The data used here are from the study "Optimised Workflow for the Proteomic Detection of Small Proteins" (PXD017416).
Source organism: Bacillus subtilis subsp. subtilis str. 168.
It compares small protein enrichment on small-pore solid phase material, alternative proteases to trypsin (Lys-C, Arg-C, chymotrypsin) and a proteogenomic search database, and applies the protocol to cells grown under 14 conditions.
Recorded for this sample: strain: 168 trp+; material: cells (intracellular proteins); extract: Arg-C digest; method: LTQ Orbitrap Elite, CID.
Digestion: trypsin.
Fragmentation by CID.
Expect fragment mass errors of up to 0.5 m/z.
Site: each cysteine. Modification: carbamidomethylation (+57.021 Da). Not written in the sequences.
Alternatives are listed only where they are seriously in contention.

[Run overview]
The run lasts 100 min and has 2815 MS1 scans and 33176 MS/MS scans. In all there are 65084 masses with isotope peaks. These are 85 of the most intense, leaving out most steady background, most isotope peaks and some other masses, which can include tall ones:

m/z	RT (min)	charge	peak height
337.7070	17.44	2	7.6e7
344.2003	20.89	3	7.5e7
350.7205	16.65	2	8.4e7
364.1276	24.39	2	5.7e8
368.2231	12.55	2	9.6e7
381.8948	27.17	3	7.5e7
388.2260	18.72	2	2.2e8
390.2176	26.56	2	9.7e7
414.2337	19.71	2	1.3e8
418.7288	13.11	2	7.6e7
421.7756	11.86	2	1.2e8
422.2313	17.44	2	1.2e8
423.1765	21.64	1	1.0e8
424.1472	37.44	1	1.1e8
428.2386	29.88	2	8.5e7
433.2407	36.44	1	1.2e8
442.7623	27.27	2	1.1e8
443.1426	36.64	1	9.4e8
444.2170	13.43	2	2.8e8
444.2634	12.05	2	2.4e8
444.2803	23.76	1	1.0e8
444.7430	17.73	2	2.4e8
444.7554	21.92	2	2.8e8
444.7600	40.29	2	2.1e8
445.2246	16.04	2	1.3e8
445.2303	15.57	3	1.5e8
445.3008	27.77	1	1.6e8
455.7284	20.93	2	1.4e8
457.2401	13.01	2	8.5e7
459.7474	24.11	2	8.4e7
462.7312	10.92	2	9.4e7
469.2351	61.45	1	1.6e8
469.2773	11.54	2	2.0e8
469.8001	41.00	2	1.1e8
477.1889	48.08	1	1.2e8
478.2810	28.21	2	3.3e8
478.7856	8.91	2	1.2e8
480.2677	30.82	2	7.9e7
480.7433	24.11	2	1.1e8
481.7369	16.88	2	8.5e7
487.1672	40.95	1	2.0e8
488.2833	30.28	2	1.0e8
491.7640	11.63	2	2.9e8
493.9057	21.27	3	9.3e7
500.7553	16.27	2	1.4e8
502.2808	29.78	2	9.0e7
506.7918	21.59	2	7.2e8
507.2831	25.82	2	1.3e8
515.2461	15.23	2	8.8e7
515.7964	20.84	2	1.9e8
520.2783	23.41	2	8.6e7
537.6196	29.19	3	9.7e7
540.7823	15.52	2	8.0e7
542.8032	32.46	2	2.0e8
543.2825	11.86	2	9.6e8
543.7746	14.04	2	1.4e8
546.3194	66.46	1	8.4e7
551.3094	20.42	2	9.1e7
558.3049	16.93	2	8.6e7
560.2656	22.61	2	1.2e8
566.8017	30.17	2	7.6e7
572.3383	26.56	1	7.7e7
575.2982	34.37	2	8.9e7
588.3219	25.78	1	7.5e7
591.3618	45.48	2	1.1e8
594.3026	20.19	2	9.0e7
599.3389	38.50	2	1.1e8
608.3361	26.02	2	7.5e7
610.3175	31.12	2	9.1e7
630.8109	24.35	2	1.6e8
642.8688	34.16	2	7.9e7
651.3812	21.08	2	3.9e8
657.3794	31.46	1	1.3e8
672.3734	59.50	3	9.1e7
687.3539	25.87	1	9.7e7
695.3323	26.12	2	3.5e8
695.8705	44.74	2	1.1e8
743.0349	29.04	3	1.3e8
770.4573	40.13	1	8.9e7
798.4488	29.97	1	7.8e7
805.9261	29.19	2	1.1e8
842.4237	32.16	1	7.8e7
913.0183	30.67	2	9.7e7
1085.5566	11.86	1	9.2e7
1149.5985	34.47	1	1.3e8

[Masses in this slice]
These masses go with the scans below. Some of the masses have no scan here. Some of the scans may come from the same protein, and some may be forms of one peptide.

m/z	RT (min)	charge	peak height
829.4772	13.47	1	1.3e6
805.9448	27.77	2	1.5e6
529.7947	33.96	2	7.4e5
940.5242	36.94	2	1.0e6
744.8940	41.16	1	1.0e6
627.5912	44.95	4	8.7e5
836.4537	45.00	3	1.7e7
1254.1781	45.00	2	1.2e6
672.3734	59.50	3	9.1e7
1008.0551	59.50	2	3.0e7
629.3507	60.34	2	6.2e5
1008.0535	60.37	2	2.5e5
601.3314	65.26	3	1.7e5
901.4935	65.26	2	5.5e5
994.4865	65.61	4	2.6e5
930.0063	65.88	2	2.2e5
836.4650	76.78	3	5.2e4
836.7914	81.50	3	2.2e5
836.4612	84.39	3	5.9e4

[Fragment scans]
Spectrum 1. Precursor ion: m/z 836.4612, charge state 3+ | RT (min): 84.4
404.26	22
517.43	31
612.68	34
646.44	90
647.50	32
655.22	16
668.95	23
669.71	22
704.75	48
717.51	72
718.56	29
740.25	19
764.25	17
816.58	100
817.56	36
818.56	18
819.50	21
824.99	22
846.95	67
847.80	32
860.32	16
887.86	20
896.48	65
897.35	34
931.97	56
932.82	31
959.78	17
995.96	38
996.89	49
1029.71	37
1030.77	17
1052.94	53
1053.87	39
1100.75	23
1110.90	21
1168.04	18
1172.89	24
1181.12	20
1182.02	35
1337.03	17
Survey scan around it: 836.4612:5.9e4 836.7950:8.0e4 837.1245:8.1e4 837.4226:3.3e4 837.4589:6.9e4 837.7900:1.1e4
Leading candidate: AIVVQEAQKQAGIAANVVAEINDR
Certainty: 0.90
Protein: Pyruvate dehydrogenase E1 component subunit beta (pdhB, P21882)
Labelled peaks: 816.58 [y7], 646.44 [y5], 717.51 [y6], 846.95 [b17^2+], 896.48 [b18^2+], 931.97 [b19^2+], 1052.94 [b21^2+], 704.75 [b14^2+], 995.96 [b20^2+], 1029.71 [y9], 817.56 [y7 isotope], 612.68 [b12^2+], 647.50 [y5 isotope], 517.43 [y4], 718.56 [y6 isotope], 668.95 [b13^2+], 1100.75 [y10], 404.26 [y3], 740.25 [b15^2+], 1337.03 [b13], 1030.77 [y9 isotope]

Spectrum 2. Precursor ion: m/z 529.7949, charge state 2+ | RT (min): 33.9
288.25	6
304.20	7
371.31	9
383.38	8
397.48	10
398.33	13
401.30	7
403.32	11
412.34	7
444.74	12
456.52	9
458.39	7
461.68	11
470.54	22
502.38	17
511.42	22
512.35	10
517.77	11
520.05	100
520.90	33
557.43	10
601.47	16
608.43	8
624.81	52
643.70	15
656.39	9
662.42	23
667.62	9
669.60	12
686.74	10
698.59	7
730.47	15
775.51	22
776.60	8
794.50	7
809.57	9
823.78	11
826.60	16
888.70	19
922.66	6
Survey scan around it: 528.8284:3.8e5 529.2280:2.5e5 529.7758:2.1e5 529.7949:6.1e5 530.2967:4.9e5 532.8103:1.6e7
Leading candidate: GISAEVVDLR
Certainty: 0.99
Protein: Pyruvate dehydrogenase E1 component subunit beta (pdhB, P21882)
Labelled peaks: 888.70 [y8], 502.38 [y4], 601.47 [y5], 730.47 [y6], 444.74 [y8^2+], 403.32 [y3], 557.43 [b6], 656.39 [b7], 401.30 [y7^2+], 458.39 [b5], 288.25 [y2]

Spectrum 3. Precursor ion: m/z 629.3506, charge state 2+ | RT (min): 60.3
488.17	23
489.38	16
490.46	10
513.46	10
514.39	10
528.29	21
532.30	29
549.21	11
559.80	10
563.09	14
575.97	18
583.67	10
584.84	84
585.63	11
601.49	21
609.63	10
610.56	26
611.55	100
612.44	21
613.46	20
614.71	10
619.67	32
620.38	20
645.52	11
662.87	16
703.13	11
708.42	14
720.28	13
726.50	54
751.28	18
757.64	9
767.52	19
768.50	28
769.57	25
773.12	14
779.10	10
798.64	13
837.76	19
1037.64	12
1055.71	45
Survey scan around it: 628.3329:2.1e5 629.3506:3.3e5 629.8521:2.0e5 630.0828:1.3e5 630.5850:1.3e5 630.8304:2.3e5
Leading candidate: TVSPLDIDTIIA
Certainty: 0.80
Protein: Pyruvate dehydrogenase E1 component subunit beta (pdhB, P21882), if the peptide is right
Labelled peaks: 726.50 [b7], 1055.71 [b10], 532.30 [y5], 620.38 [precursor-H2O^2+], 708.42 [b7-H2O], 1037.64 [b10-H2O], 645.52 [y6], 514.39 [y5-H2O]

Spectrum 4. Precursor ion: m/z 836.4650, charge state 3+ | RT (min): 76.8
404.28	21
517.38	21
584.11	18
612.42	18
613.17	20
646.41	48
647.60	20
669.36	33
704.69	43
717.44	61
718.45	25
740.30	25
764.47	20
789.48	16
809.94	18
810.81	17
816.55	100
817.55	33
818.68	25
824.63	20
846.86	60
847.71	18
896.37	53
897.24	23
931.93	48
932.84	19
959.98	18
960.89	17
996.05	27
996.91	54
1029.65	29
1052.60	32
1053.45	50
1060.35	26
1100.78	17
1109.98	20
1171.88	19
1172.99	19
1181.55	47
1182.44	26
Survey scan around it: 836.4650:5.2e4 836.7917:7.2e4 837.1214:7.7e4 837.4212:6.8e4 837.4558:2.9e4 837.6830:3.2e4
The same precursor as scan 1, but 8 min earlier. Recurring here: that scan's b20^2+, b21^2+, y3, y4, y5, y6, y7 and y9.
Leading candidate: AIVVQEAQKQAGIAANVVAEINDR
Certainty: 0.90
Protein: Pyruvate dehydrogenase E1 component subunit beta (pdhB, P21882)
Labelled peaks: 816.55 [y7], 717.44 [y6], 846.86 [b17^2+], 896.37 [b18^2+], 931.93 [b19^2+], 646.41 [y5], 704.69 [b14^2+], 817.55 [y7 isotope], 669.36 [b13^2+], 1052.60 [b21^2+], 1029.65 [y9], 996.05 [b20^2+], 718.45 [y6 isotope], 740.30 [b15^2+], 517.38 [y4], 404.28 [y3], 647.60 [y5 isotope], 1109.98 [b22^2+], 612.42 [b12^2+ or a6], 584.11 [b11^2+], 1100.78 [y10 or b22-H2O^2+]

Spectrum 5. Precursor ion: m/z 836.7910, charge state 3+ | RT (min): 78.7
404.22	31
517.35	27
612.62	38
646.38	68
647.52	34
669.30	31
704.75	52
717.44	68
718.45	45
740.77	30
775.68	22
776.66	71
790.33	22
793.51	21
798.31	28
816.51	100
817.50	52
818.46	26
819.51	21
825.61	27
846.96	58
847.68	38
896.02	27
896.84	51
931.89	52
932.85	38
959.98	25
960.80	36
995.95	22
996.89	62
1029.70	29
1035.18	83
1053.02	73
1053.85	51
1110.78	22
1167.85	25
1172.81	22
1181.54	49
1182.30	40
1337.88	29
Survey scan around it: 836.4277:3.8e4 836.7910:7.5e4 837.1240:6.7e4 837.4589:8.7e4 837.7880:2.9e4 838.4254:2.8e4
Leading candidate: AIVVQ[Deamidated]EAQKQAGIAANVVAEINDR
Certainty: 0.30
Runners-up: AIVVQEAQKQ[Deamidated]AGIAANVVAEINDR - 0.25; AIVVQEAQ[Deamidated]KQAGIAANVVAEINDR - 0.20; AIVVQEAQKQAGIAANVVAEINDR at M+1 - 0.05
Protein: Pyruvate dehydrogenase E1 component subunit beta (pdhB, P21882)
Labelled peaks (best match): 816.51 [y7], 1053.02 [b21^2+], 717.44 [y6], 646.38 [y5], 996.89 [b20^2+], 846.96 [b17^2+], 817.50 [y7 isotope], 896.84 [b18^2+], 647.52 [y5 isotope], 404.22 [y3], 669.30 [b13^2+], 740.77 [b15^2+], 1337.88 [b13], 1029.70 [y9], 517.35 [y4], 1167.85 [b23^2+ or b11], 775.68 [y22^3+]

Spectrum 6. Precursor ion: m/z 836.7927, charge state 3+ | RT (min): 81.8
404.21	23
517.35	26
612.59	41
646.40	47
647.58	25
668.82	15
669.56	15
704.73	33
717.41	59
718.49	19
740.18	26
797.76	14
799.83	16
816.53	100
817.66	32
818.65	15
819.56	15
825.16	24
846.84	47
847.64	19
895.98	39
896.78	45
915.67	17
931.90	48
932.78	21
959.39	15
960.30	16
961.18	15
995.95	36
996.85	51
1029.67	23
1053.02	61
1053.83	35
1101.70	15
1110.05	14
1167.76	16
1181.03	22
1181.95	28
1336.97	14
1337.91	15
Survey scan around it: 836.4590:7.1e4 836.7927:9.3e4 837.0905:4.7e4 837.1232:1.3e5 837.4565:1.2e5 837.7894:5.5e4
Leading candidate: AIVVQ[Deamidated]EAQKQAGIAANVVAEINDR
Certainty: 0.25
Runners-up: AIVVQEAQKQ[Deamidated]AGIAANVVAEINDR - 0.20; AIVVQEAQ[Deamidated]KQAGIAANVVAEINDR - 0.20; AIVVQEAQKQAGIAANVVAEINDR at M+1 - 0.15
Protein: Pyruvate dehydrogenase E1 component subunit beta (pdhB, P21882)
Labelled peaks (best match): 816.53 [y7], 1053.02 [b21^2+], 717.41 [y6], 996.85 [b20^2+], 931.90 [b19^2+], 646.40 [y5], 846.84 [b17^2+], 896.78 [b18^2+], 704.73 [b14^2+], 817.66 [y7 isotope], 517.35 [y4], 647.58 [y5 isotope], 1029.67 [y9], 404.21 [y3], 718.49 [y6 isotope], 915.67 [y8], 1167.76 [b11 or b23^2+], 1337.91 [b13], 669.56 [b13^2+], 797.76 [b16^2+], 1110.05 [b22^2+]

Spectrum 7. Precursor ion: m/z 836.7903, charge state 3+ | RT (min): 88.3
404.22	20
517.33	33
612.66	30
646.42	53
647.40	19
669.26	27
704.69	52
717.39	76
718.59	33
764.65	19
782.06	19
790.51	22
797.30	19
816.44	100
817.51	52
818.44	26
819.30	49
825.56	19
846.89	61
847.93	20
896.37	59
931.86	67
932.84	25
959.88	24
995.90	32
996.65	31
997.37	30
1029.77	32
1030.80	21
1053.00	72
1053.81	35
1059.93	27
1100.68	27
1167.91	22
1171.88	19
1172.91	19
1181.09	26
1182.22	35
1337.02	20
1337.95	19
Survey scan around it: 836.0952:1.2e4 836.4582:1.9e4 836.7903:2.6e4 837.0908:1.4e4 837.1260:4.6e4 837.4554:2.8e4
Leading candidate: AIVVQ[Deamidated]EAQKQAGIAANVVAEINDR
Certainty: 0.30
Runners-up: AIVVQEAQKQ[Deamidated]AGIAANVVAEINDR - 0.25; AIVVQEAQ[Deamidated]KQAGIAANVVAEINDR - 0.20
Protein: Pyruvate dehydrogenase E1 component subunit beta (pdhB, P21882), if the peptide is right
Labelled peaks (best match): 816.44 [y7], 717.39 [y6], 1053.00 [b21^2+], 931.86 [b19^2+], 846.89 [b17^2+], 896.37 [b18^2+], 646.42 [y5], 817.51 [y7 isotope], 718.59 [y6 isotope], 517.33 [y4], 1029.77 [y9], 612.66 [b12^2+], 669.26 [b13^2+], 1100.68 [y10], 1167.91 [b23^2+], 1030.80 [y9 isotope], 404.22 [y3], 647.40 [y5 isotope], 797.30 [b16^2+]

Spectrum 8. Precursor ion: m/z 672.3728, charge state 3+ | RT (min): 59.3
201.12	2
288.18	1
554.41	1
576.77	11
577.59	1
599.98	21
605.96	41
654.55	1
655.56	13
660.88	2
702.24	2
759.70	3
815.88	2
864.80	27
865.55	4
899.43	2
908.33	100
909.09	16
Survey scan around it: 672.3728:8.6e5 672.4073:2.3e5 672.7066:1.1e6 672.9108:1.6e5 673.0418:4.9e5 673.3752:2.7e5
Leading candidate: TVSPLDIDTIIASVEKTGR
Certainty: 0.90
Protein: Pyruvate dehydrogenase E1 component subunit beta (pdhB, P21882)
Labelled peaks: 908.33 [y17^2+], 605.96 [y17^3+], 864.80 [y16^2+], 576.77 [y16^3+], 759.70 [y14^2+], 815.88 [y15^2+], 201.12 [b2], 288.18 [b3]

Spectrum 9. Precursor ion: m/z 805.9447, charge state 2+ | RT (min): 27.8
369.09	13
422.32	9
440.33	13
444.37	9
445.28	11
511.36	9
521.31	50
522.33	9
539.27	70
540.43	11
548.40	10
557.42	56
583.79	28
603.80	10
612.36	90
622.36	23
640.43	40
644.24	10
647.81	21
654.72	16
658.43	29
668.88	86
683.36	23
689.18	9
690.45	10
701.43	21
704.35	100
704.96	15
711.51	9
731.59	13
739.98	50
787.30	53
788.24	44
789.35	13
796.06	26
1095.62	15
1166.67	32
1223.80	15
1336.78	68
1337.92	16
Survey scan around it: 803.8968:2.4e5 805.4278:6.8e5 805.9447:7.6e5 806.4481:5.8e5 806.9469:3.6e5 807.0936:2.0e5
Against scan 1, this peptide measures about 896.49 Da lighter. The peaks in common include that scan's b13, b13^2+, b14^2+ and b15^2+.
Leading candidate: AIVVQEAQKQAGIAAN
Certainty: 0.99
Protein: Pyruvate dehydrogenase E1 component subunit beta (pdhB, P21882)
Labelled peaks: 704.35 [b14^2+], 612.36 [a6 or b12^2+], 668.88 [b13^2+], 1336.78 [b13], 739.98 [b15^2+], 640.43 [b6], 1166.67 [b11], 622.36 [b6-H2O], 683.36 [a7], 1337.92 [b13 isotope], 1223.80 [b12], 1095.62 [b10], 445.28 [y5], 548.40 [b10^2+], 644.24 [y7], 711.51 [b7], 511.36 [b5]

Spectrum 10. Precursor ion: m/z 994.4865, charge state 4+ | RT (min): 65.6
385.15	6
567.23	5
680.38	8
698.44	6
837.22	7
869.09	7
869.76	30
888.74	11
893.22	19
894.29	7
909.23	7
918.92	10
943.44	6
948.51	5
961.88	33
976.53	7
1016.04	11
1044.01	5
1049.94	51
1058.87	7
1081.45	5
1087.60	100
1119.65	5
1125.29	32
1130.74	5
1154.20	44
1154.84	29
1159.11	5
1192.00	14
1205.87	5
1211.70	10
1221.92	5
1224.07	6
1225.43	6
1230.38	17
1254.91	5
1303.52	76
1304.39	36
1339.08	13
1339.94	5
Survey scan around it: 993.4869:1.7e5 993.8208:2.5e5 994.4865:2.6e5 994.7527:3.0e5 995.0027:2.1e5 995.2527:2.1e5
Leading candidate: EGTDLSIITYGAMVHESLKAADELEKDGISAEVVDLR
Certainty: 0.90
Protein: Pyruvate dehydrogenase E1 component subunit beta (pdhB, P21882)
Labelled peaks: 1087.60 [y30^3+], 1049.94 [y29^3+ or b20-H2O^2+], 1154.20 [y32^3+], 961.88 [y27^3+], 1125.29 [y31^3+], 1230.38 [y34^3+ or b35^3+], 1192.00 [y33^3+ or b34^3+], 888.74 [y8], 1016.04 [y28^3+], 918.92 [y25^3+], 837.22 [y15^2+], 698.44 [b7-H2O]

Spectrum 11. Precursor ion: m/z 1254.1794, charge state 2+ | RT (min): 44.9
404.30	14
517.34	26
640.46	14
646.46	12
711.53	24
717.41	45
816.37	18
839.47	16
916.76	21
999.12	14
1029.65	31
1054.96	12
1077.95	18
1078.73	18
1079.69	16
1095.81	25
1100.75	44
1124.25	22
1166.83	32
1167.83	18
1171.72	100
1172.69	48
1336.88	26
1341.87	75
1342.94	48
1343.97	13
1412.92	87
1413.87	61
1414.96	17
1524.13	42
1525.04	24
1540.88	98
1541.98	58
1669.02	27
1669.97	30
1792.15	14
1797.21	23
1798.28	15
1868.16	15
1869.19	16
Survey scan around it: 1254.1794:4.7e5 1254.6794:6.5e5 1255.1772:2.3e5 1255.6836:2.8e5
The same neutral mass as scan 1, at another charge, but 40 min earlier. Shared peaks include scan 1's b13, y3, y4, y5, y6, y7, y9 and y10.
Leading candidate: AIVVQEAQKQAGIAANVVAEINDR
Certainty: 0.99
Protein: Pyruvate dehydrogenase E1 component subunit beta (pdhB, P21882)
Labelled peaks: 1171.72 [y11], 1540.88 [y15], 1412.92 [y14], 1341.87 [y13], 1413.87 [y14 isotope], 1541.98 [y15 isotope], 1342.94 [y13 isotope], 1172.69 [y11 isotope], 717.41 [y6], 1100.75 [y10], 1166.83 [b11], 1029.65 [y9], 1669.97 [y16 isotope], 1669.02 [y16], 517.34 [y4], 1336.88 [b13], 1095.81 [b10], 711.53 [b7], 1797.21 [y17], 816.37 [y7], 1078.73 [b10-NH3], 1167.83 [b11 isotope], 839.47 [b8], 1869.19 [y18 isotope], 1079.69 [b10-NH3 isotope], 1798.28 [y17 isotope], 1868.16 [y18], 999.12 [y19^2+], 640.46 [b6], 404.30 [y3], 646.46 [y5]

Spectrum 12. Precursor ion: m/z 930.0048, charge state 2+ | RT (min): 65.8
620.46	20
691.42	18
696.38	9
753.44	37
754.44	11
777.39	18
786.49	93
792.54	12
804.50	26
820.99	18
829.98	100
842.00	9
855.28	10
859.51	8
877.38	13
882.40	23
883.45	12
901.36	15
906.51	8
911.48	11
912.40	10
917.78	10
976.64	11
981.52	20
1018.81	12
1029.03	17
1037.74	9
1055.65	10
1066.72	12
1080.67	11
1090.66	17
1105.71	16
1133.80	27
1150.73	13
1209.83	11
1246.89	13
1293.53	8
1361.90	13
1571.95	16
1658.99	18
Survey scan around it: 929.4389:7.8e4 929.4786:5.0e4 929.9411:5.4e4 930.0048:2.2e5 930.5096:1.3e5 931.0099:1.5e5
Leading candidate: TVSPLDIDTIIASVEKTG
Certainty: 0.99
Protein: Pyruvate dehydrogenase E1 component subunit beta (pdhB, P21882)
Labelled peaks: 829.98 [y16^2+], 786.49 [y15^2+], 1133.80 [y11], 804.50 [y8], 620.46 [y6], 1658.99 [y16], 691.42 [y7], 1571.95 [y15], 1361.90 [y13], 1150.73 [b11-H2O], 1246.89 [y12], 1018.81 [y10], 1055.65 [b10], 917.78 [y9], 1037.74 [b10-H2O]

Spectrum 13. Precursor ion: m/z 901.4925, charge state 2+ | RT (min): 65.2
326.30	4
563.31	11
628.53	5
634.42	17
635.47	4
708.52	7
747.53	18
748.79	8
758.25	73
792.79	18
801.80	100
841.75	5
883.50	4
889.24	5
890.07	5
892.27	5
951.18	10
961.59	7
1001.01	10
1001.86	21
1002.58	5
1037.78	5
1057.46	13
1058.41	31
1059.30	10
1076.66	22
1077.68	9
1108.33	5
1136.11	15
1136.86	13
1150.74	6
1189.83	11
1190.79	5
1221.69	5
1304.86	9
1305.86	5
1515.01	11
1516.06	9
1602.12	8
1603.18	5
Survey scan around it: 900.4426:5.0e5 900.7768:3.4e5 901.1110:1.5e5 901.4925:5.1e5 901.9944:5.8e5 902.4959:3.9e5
Compared with scan 12, the neutral mass is about 57.02 Da lighter. Moved by the same mass: that scan's y6 to 563.31 (y5 here), y7 to 634.42 (y6 here), y8 to 747.53 (y7 here), y10 to 961.59 (y9 here), y11 to 1076.66 (y10 here).
Leading candidate: TVSPLDIDTIIASVEKT
Certainty: 0.99
Protein: Pyruvate dehydrogenase E1 component subunit beta (pdhB, P21882)
Labelled peaks: 801.80 [y15^2+], 758.25 [y14^2+], 1076.66 [y10], 792.79 [y15-H2O^2+], 747.53 [y7], 634.42 [y6], 563.31 [y5], 1189.83 [y11], 1515.01 [y14], 1077.68 [y10 isotope], 1304.86 [y12], 1516.06 [y14 isotope], 1602.12 [y15], 708.52 [b7-H2O], 961.59 [y9], 1150.74 [b11-H2O], 1603.18 [y15 isotope], 1190.79 [y11 isotope], 1221.69 [b12-H2O], 1037.78 [b10-H2O], 841.75 [b8], 1305.86 [y12 isotope], 635.47 [y6 isotope]

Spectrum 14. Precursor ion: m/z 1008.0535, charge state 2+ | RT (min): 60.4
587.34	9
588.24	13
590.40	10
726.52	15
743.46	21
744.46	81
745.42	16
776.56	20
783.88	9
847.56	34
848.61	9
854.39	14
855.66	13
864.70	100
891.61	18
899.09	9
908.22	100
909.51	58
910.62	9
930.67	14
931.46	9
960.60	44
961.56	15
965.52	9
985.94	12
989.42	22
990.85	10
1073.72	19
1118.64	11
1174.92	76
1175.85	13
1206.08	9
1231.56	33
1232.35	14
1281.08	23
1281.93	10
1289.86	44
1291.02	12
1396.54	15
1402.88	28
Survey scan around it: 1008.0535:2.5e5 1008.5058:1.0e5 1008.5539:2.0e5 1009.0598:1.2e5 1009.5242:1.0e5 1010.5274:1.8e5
Relative to scan 12, the neutral mass is about 156.10 Da heavier. Shifted by that mass: scan 12's y6 to 776.56 (y7 here), y7 to 847.56 (y8 here), y8 to 960.60 (y9 here), y9 to 1073.72 (y10 here), y10 to 1174.92 (y11 here).
Leading candidate: TVSPLDIDTIIASVEKTGR
Certainty: 0.99
Protein: Pyruvate dehydrogenase E1 component subunit beta (pdhB, P21882)
Labelled peaks: 864.70 [y16^2+], 908.22 [y17^2+], 1174.92 [y11], 1289.86 [y12], 960.60 [y9], 847.56 [y8], 1402.88 [y13], 776.56 [y7], 1073.72 [y10], 726.52 [b7], 961.56 [y9 isotope], 1175.85 [y11 isotope], 1291.02 [y12 isotope], 590.40 [y5], 848.61 [y8 isotope]

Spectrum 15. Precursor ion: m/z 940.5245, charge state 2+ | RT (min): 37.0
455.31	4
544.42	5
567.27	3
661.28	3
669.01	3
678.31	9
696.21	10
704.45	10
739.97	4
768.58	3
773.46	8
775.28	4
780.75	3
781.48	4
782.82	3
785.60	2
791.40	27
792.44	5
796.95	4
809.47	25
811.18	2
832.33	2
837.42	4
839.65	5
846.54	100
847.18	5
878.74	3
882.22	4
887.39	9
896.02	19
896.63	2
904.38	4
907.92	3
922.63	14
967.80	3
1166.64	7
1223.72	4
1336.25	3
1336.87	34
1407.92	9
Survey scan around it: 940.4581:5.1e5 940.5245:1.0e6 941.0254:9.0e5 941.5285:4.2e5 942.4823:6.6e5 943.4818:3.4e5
Relative to scan 9, this peptide measures about 269.16 Da heavier. The peaks in common include that scan's b11, b13, b13^2+ and b14^2+.
Leading candidate: AIVVQEAQKQAGIAANVVA
Certainty: 0.99
Protein: Pyruvate dehydrogenase E1 component subunit beta (pdhB, P21882)
Labelled peaks: 846.54 [b17^2+], 1336.87 [b13], 896.02 [b18^2+ or y18-H2O^2+], 704.45 [b14^2+], 1407.92 [b14], 1166.64 [b11], 839.65 [b8], 544.42 [y6], 455.31 [y5-H2O], 768.58 [y9-NH3], 967.80 [b9], 669.01 [b13^2+], 785.60 [y9]

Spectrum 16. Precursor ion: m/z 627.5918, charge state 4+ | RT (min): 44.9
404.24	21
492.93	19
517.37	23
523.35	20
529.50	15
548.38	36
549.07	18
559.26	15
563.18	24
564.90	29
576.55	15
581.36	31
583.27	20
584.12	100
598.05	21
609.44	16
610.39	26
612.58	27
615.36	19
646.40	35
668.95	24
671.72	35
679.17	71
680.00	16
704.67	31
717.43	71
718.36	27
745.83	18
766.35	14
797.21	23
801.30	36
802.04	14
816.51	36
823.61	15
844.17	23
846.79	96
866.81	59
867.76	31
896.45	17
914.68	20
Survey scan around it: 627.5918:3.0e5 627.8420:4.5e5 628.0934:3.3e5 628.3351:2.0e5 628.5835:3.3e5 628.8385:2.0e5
Same neutral mass as scan 11, in a different charge state and at about the same time. The peaks in common include scan 11's y3, y4, y5, y6 and y7.
Leading candidate: AIVVQEAQKQAGIAANVVAEINDR
Certainty: 0.90
Protein: Pyruvate dehydrogenase E1 component subunit beta (pdhB, P21882)
Labelled peaks: 584.12 [b11^2+], 846.79 [b17^2+], 717.43 [y6], 548.38 [b10^2+], 816.51 [y7], 671.72 [y13^2+], 646.40 [y5], 704.67 [b14^2+], 718.36 [y6 isotope], 612.58 [b12^2+], 668.95 [b13^2+], 797.21 [b16^2+], 517.37 [y4], 404.24 [y3]

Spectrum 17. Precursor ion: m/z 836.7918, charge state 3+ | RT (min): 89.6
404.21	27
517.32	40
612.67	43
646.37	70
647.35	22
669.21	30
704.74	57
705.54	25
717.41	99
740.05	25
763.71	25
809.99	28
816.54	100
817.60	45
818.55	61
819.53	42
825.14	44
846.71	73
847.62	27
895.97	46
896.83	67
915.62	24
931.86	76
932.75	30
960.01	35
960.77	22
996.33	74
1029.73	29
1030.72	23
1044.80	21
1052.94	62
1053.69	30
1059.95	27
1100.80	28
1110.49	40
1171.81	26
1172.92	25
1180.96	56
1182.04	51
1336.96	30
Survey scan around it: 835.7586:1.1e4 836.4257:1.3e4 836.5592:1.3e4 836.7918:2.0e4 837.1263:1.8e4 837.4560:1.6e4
Leading candidate: AIVVQEAQKQAGIAANVVAEINDR at M+1
Certainty: 0.85
Protein: Pyruvate dehydrogenase E1 component subunit beta (pdhB, P21882)
Labelled peaks: 816.54 [y7], 717.41 [y6], 931.86 [b19^2+], 996.33 [b20^2+], 846.71 [b17^2+], 646.37 [y5], 1052.94 [b21^2+], 704.74 [b14^2+], 895.97 [b18^2+], 817.60 [y7 isotope], 612.67 [b12^2+], 517.32 [y4], 1336.96 [b13], 669.21 [b13^2+], 1029.73 [y9], 1100.80 [b22-H2O^2+ or y10], 404.21 [y3], 1171.81 [y11], 740.05 [b15^2+], 915.62 [y8], 1030.72 [y9 isotope], 647.35 [y5 isotope]

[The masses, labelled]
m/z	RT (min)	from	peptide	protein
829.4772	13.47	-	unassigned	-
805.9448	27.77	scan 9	AIVVQEAQKQAGIAAN	pdhB
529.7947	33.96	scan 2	GISAEVVDLR	pdhB
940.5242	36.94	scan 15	AIVVQEAQKQAGIAANVVA	pdhB
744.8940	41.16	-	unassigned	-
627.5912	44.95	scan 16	AIVVQEAQKQAGIAANVVAEINDR	pdhB
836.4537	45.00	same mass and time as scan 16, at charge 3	AIVVQEAQKQAGIAANVVAEINDR	pdhB
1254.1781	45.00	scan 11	AIVVQEAQKQAGIAANVVAEINDR	pdhB
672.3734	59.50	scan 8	TVSPLDIDTIIASVEKTGR	pdhB
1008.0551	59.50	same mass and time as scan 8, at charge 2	TVSPLDIDTIIASVEKTGR	pdhB
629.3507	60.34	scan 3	TVSPLDIDTIIA (uncertain)	pdhB, if the peptide is right
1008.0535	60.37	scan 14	TVSPLDIDTIIASVEKTGR	pdhB
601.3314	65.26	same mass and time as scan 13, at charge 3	TVSPLDIDTIIASVEKT	pdhB
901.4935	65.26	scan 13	TVSPLDIDTIIASVEKT	pdhB
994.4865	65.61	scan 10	EGTDLSIITYGAMVHESLKAADELEKDGISAEVVDLR	pdhB
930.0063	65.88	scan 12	TVSPLDIDTIIASVEKTG	pdhB
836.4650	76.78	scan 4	AIVVQEAQKQAGIAANVVAEINDR	pdhB
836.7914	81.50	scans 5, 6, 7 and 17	AIVVQEAQKQAGIAANVVAEINDR at M+1	pdhB
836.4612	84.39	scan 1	AIVVQEAQKQAGIAANVVAEINDR	pdhB

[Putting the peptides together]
- Scans 1, 2, 4, 5, 6, 8, 9, 10, 11, 12, 13, 14, 15, 16 and 17: 8 peptides of Pyruvate dehydrogenase E1 component subunit beta (pdhB, P21882). These scans cover residues 201-280 of its 325 residues. Scans 3 and 7 may belong here too.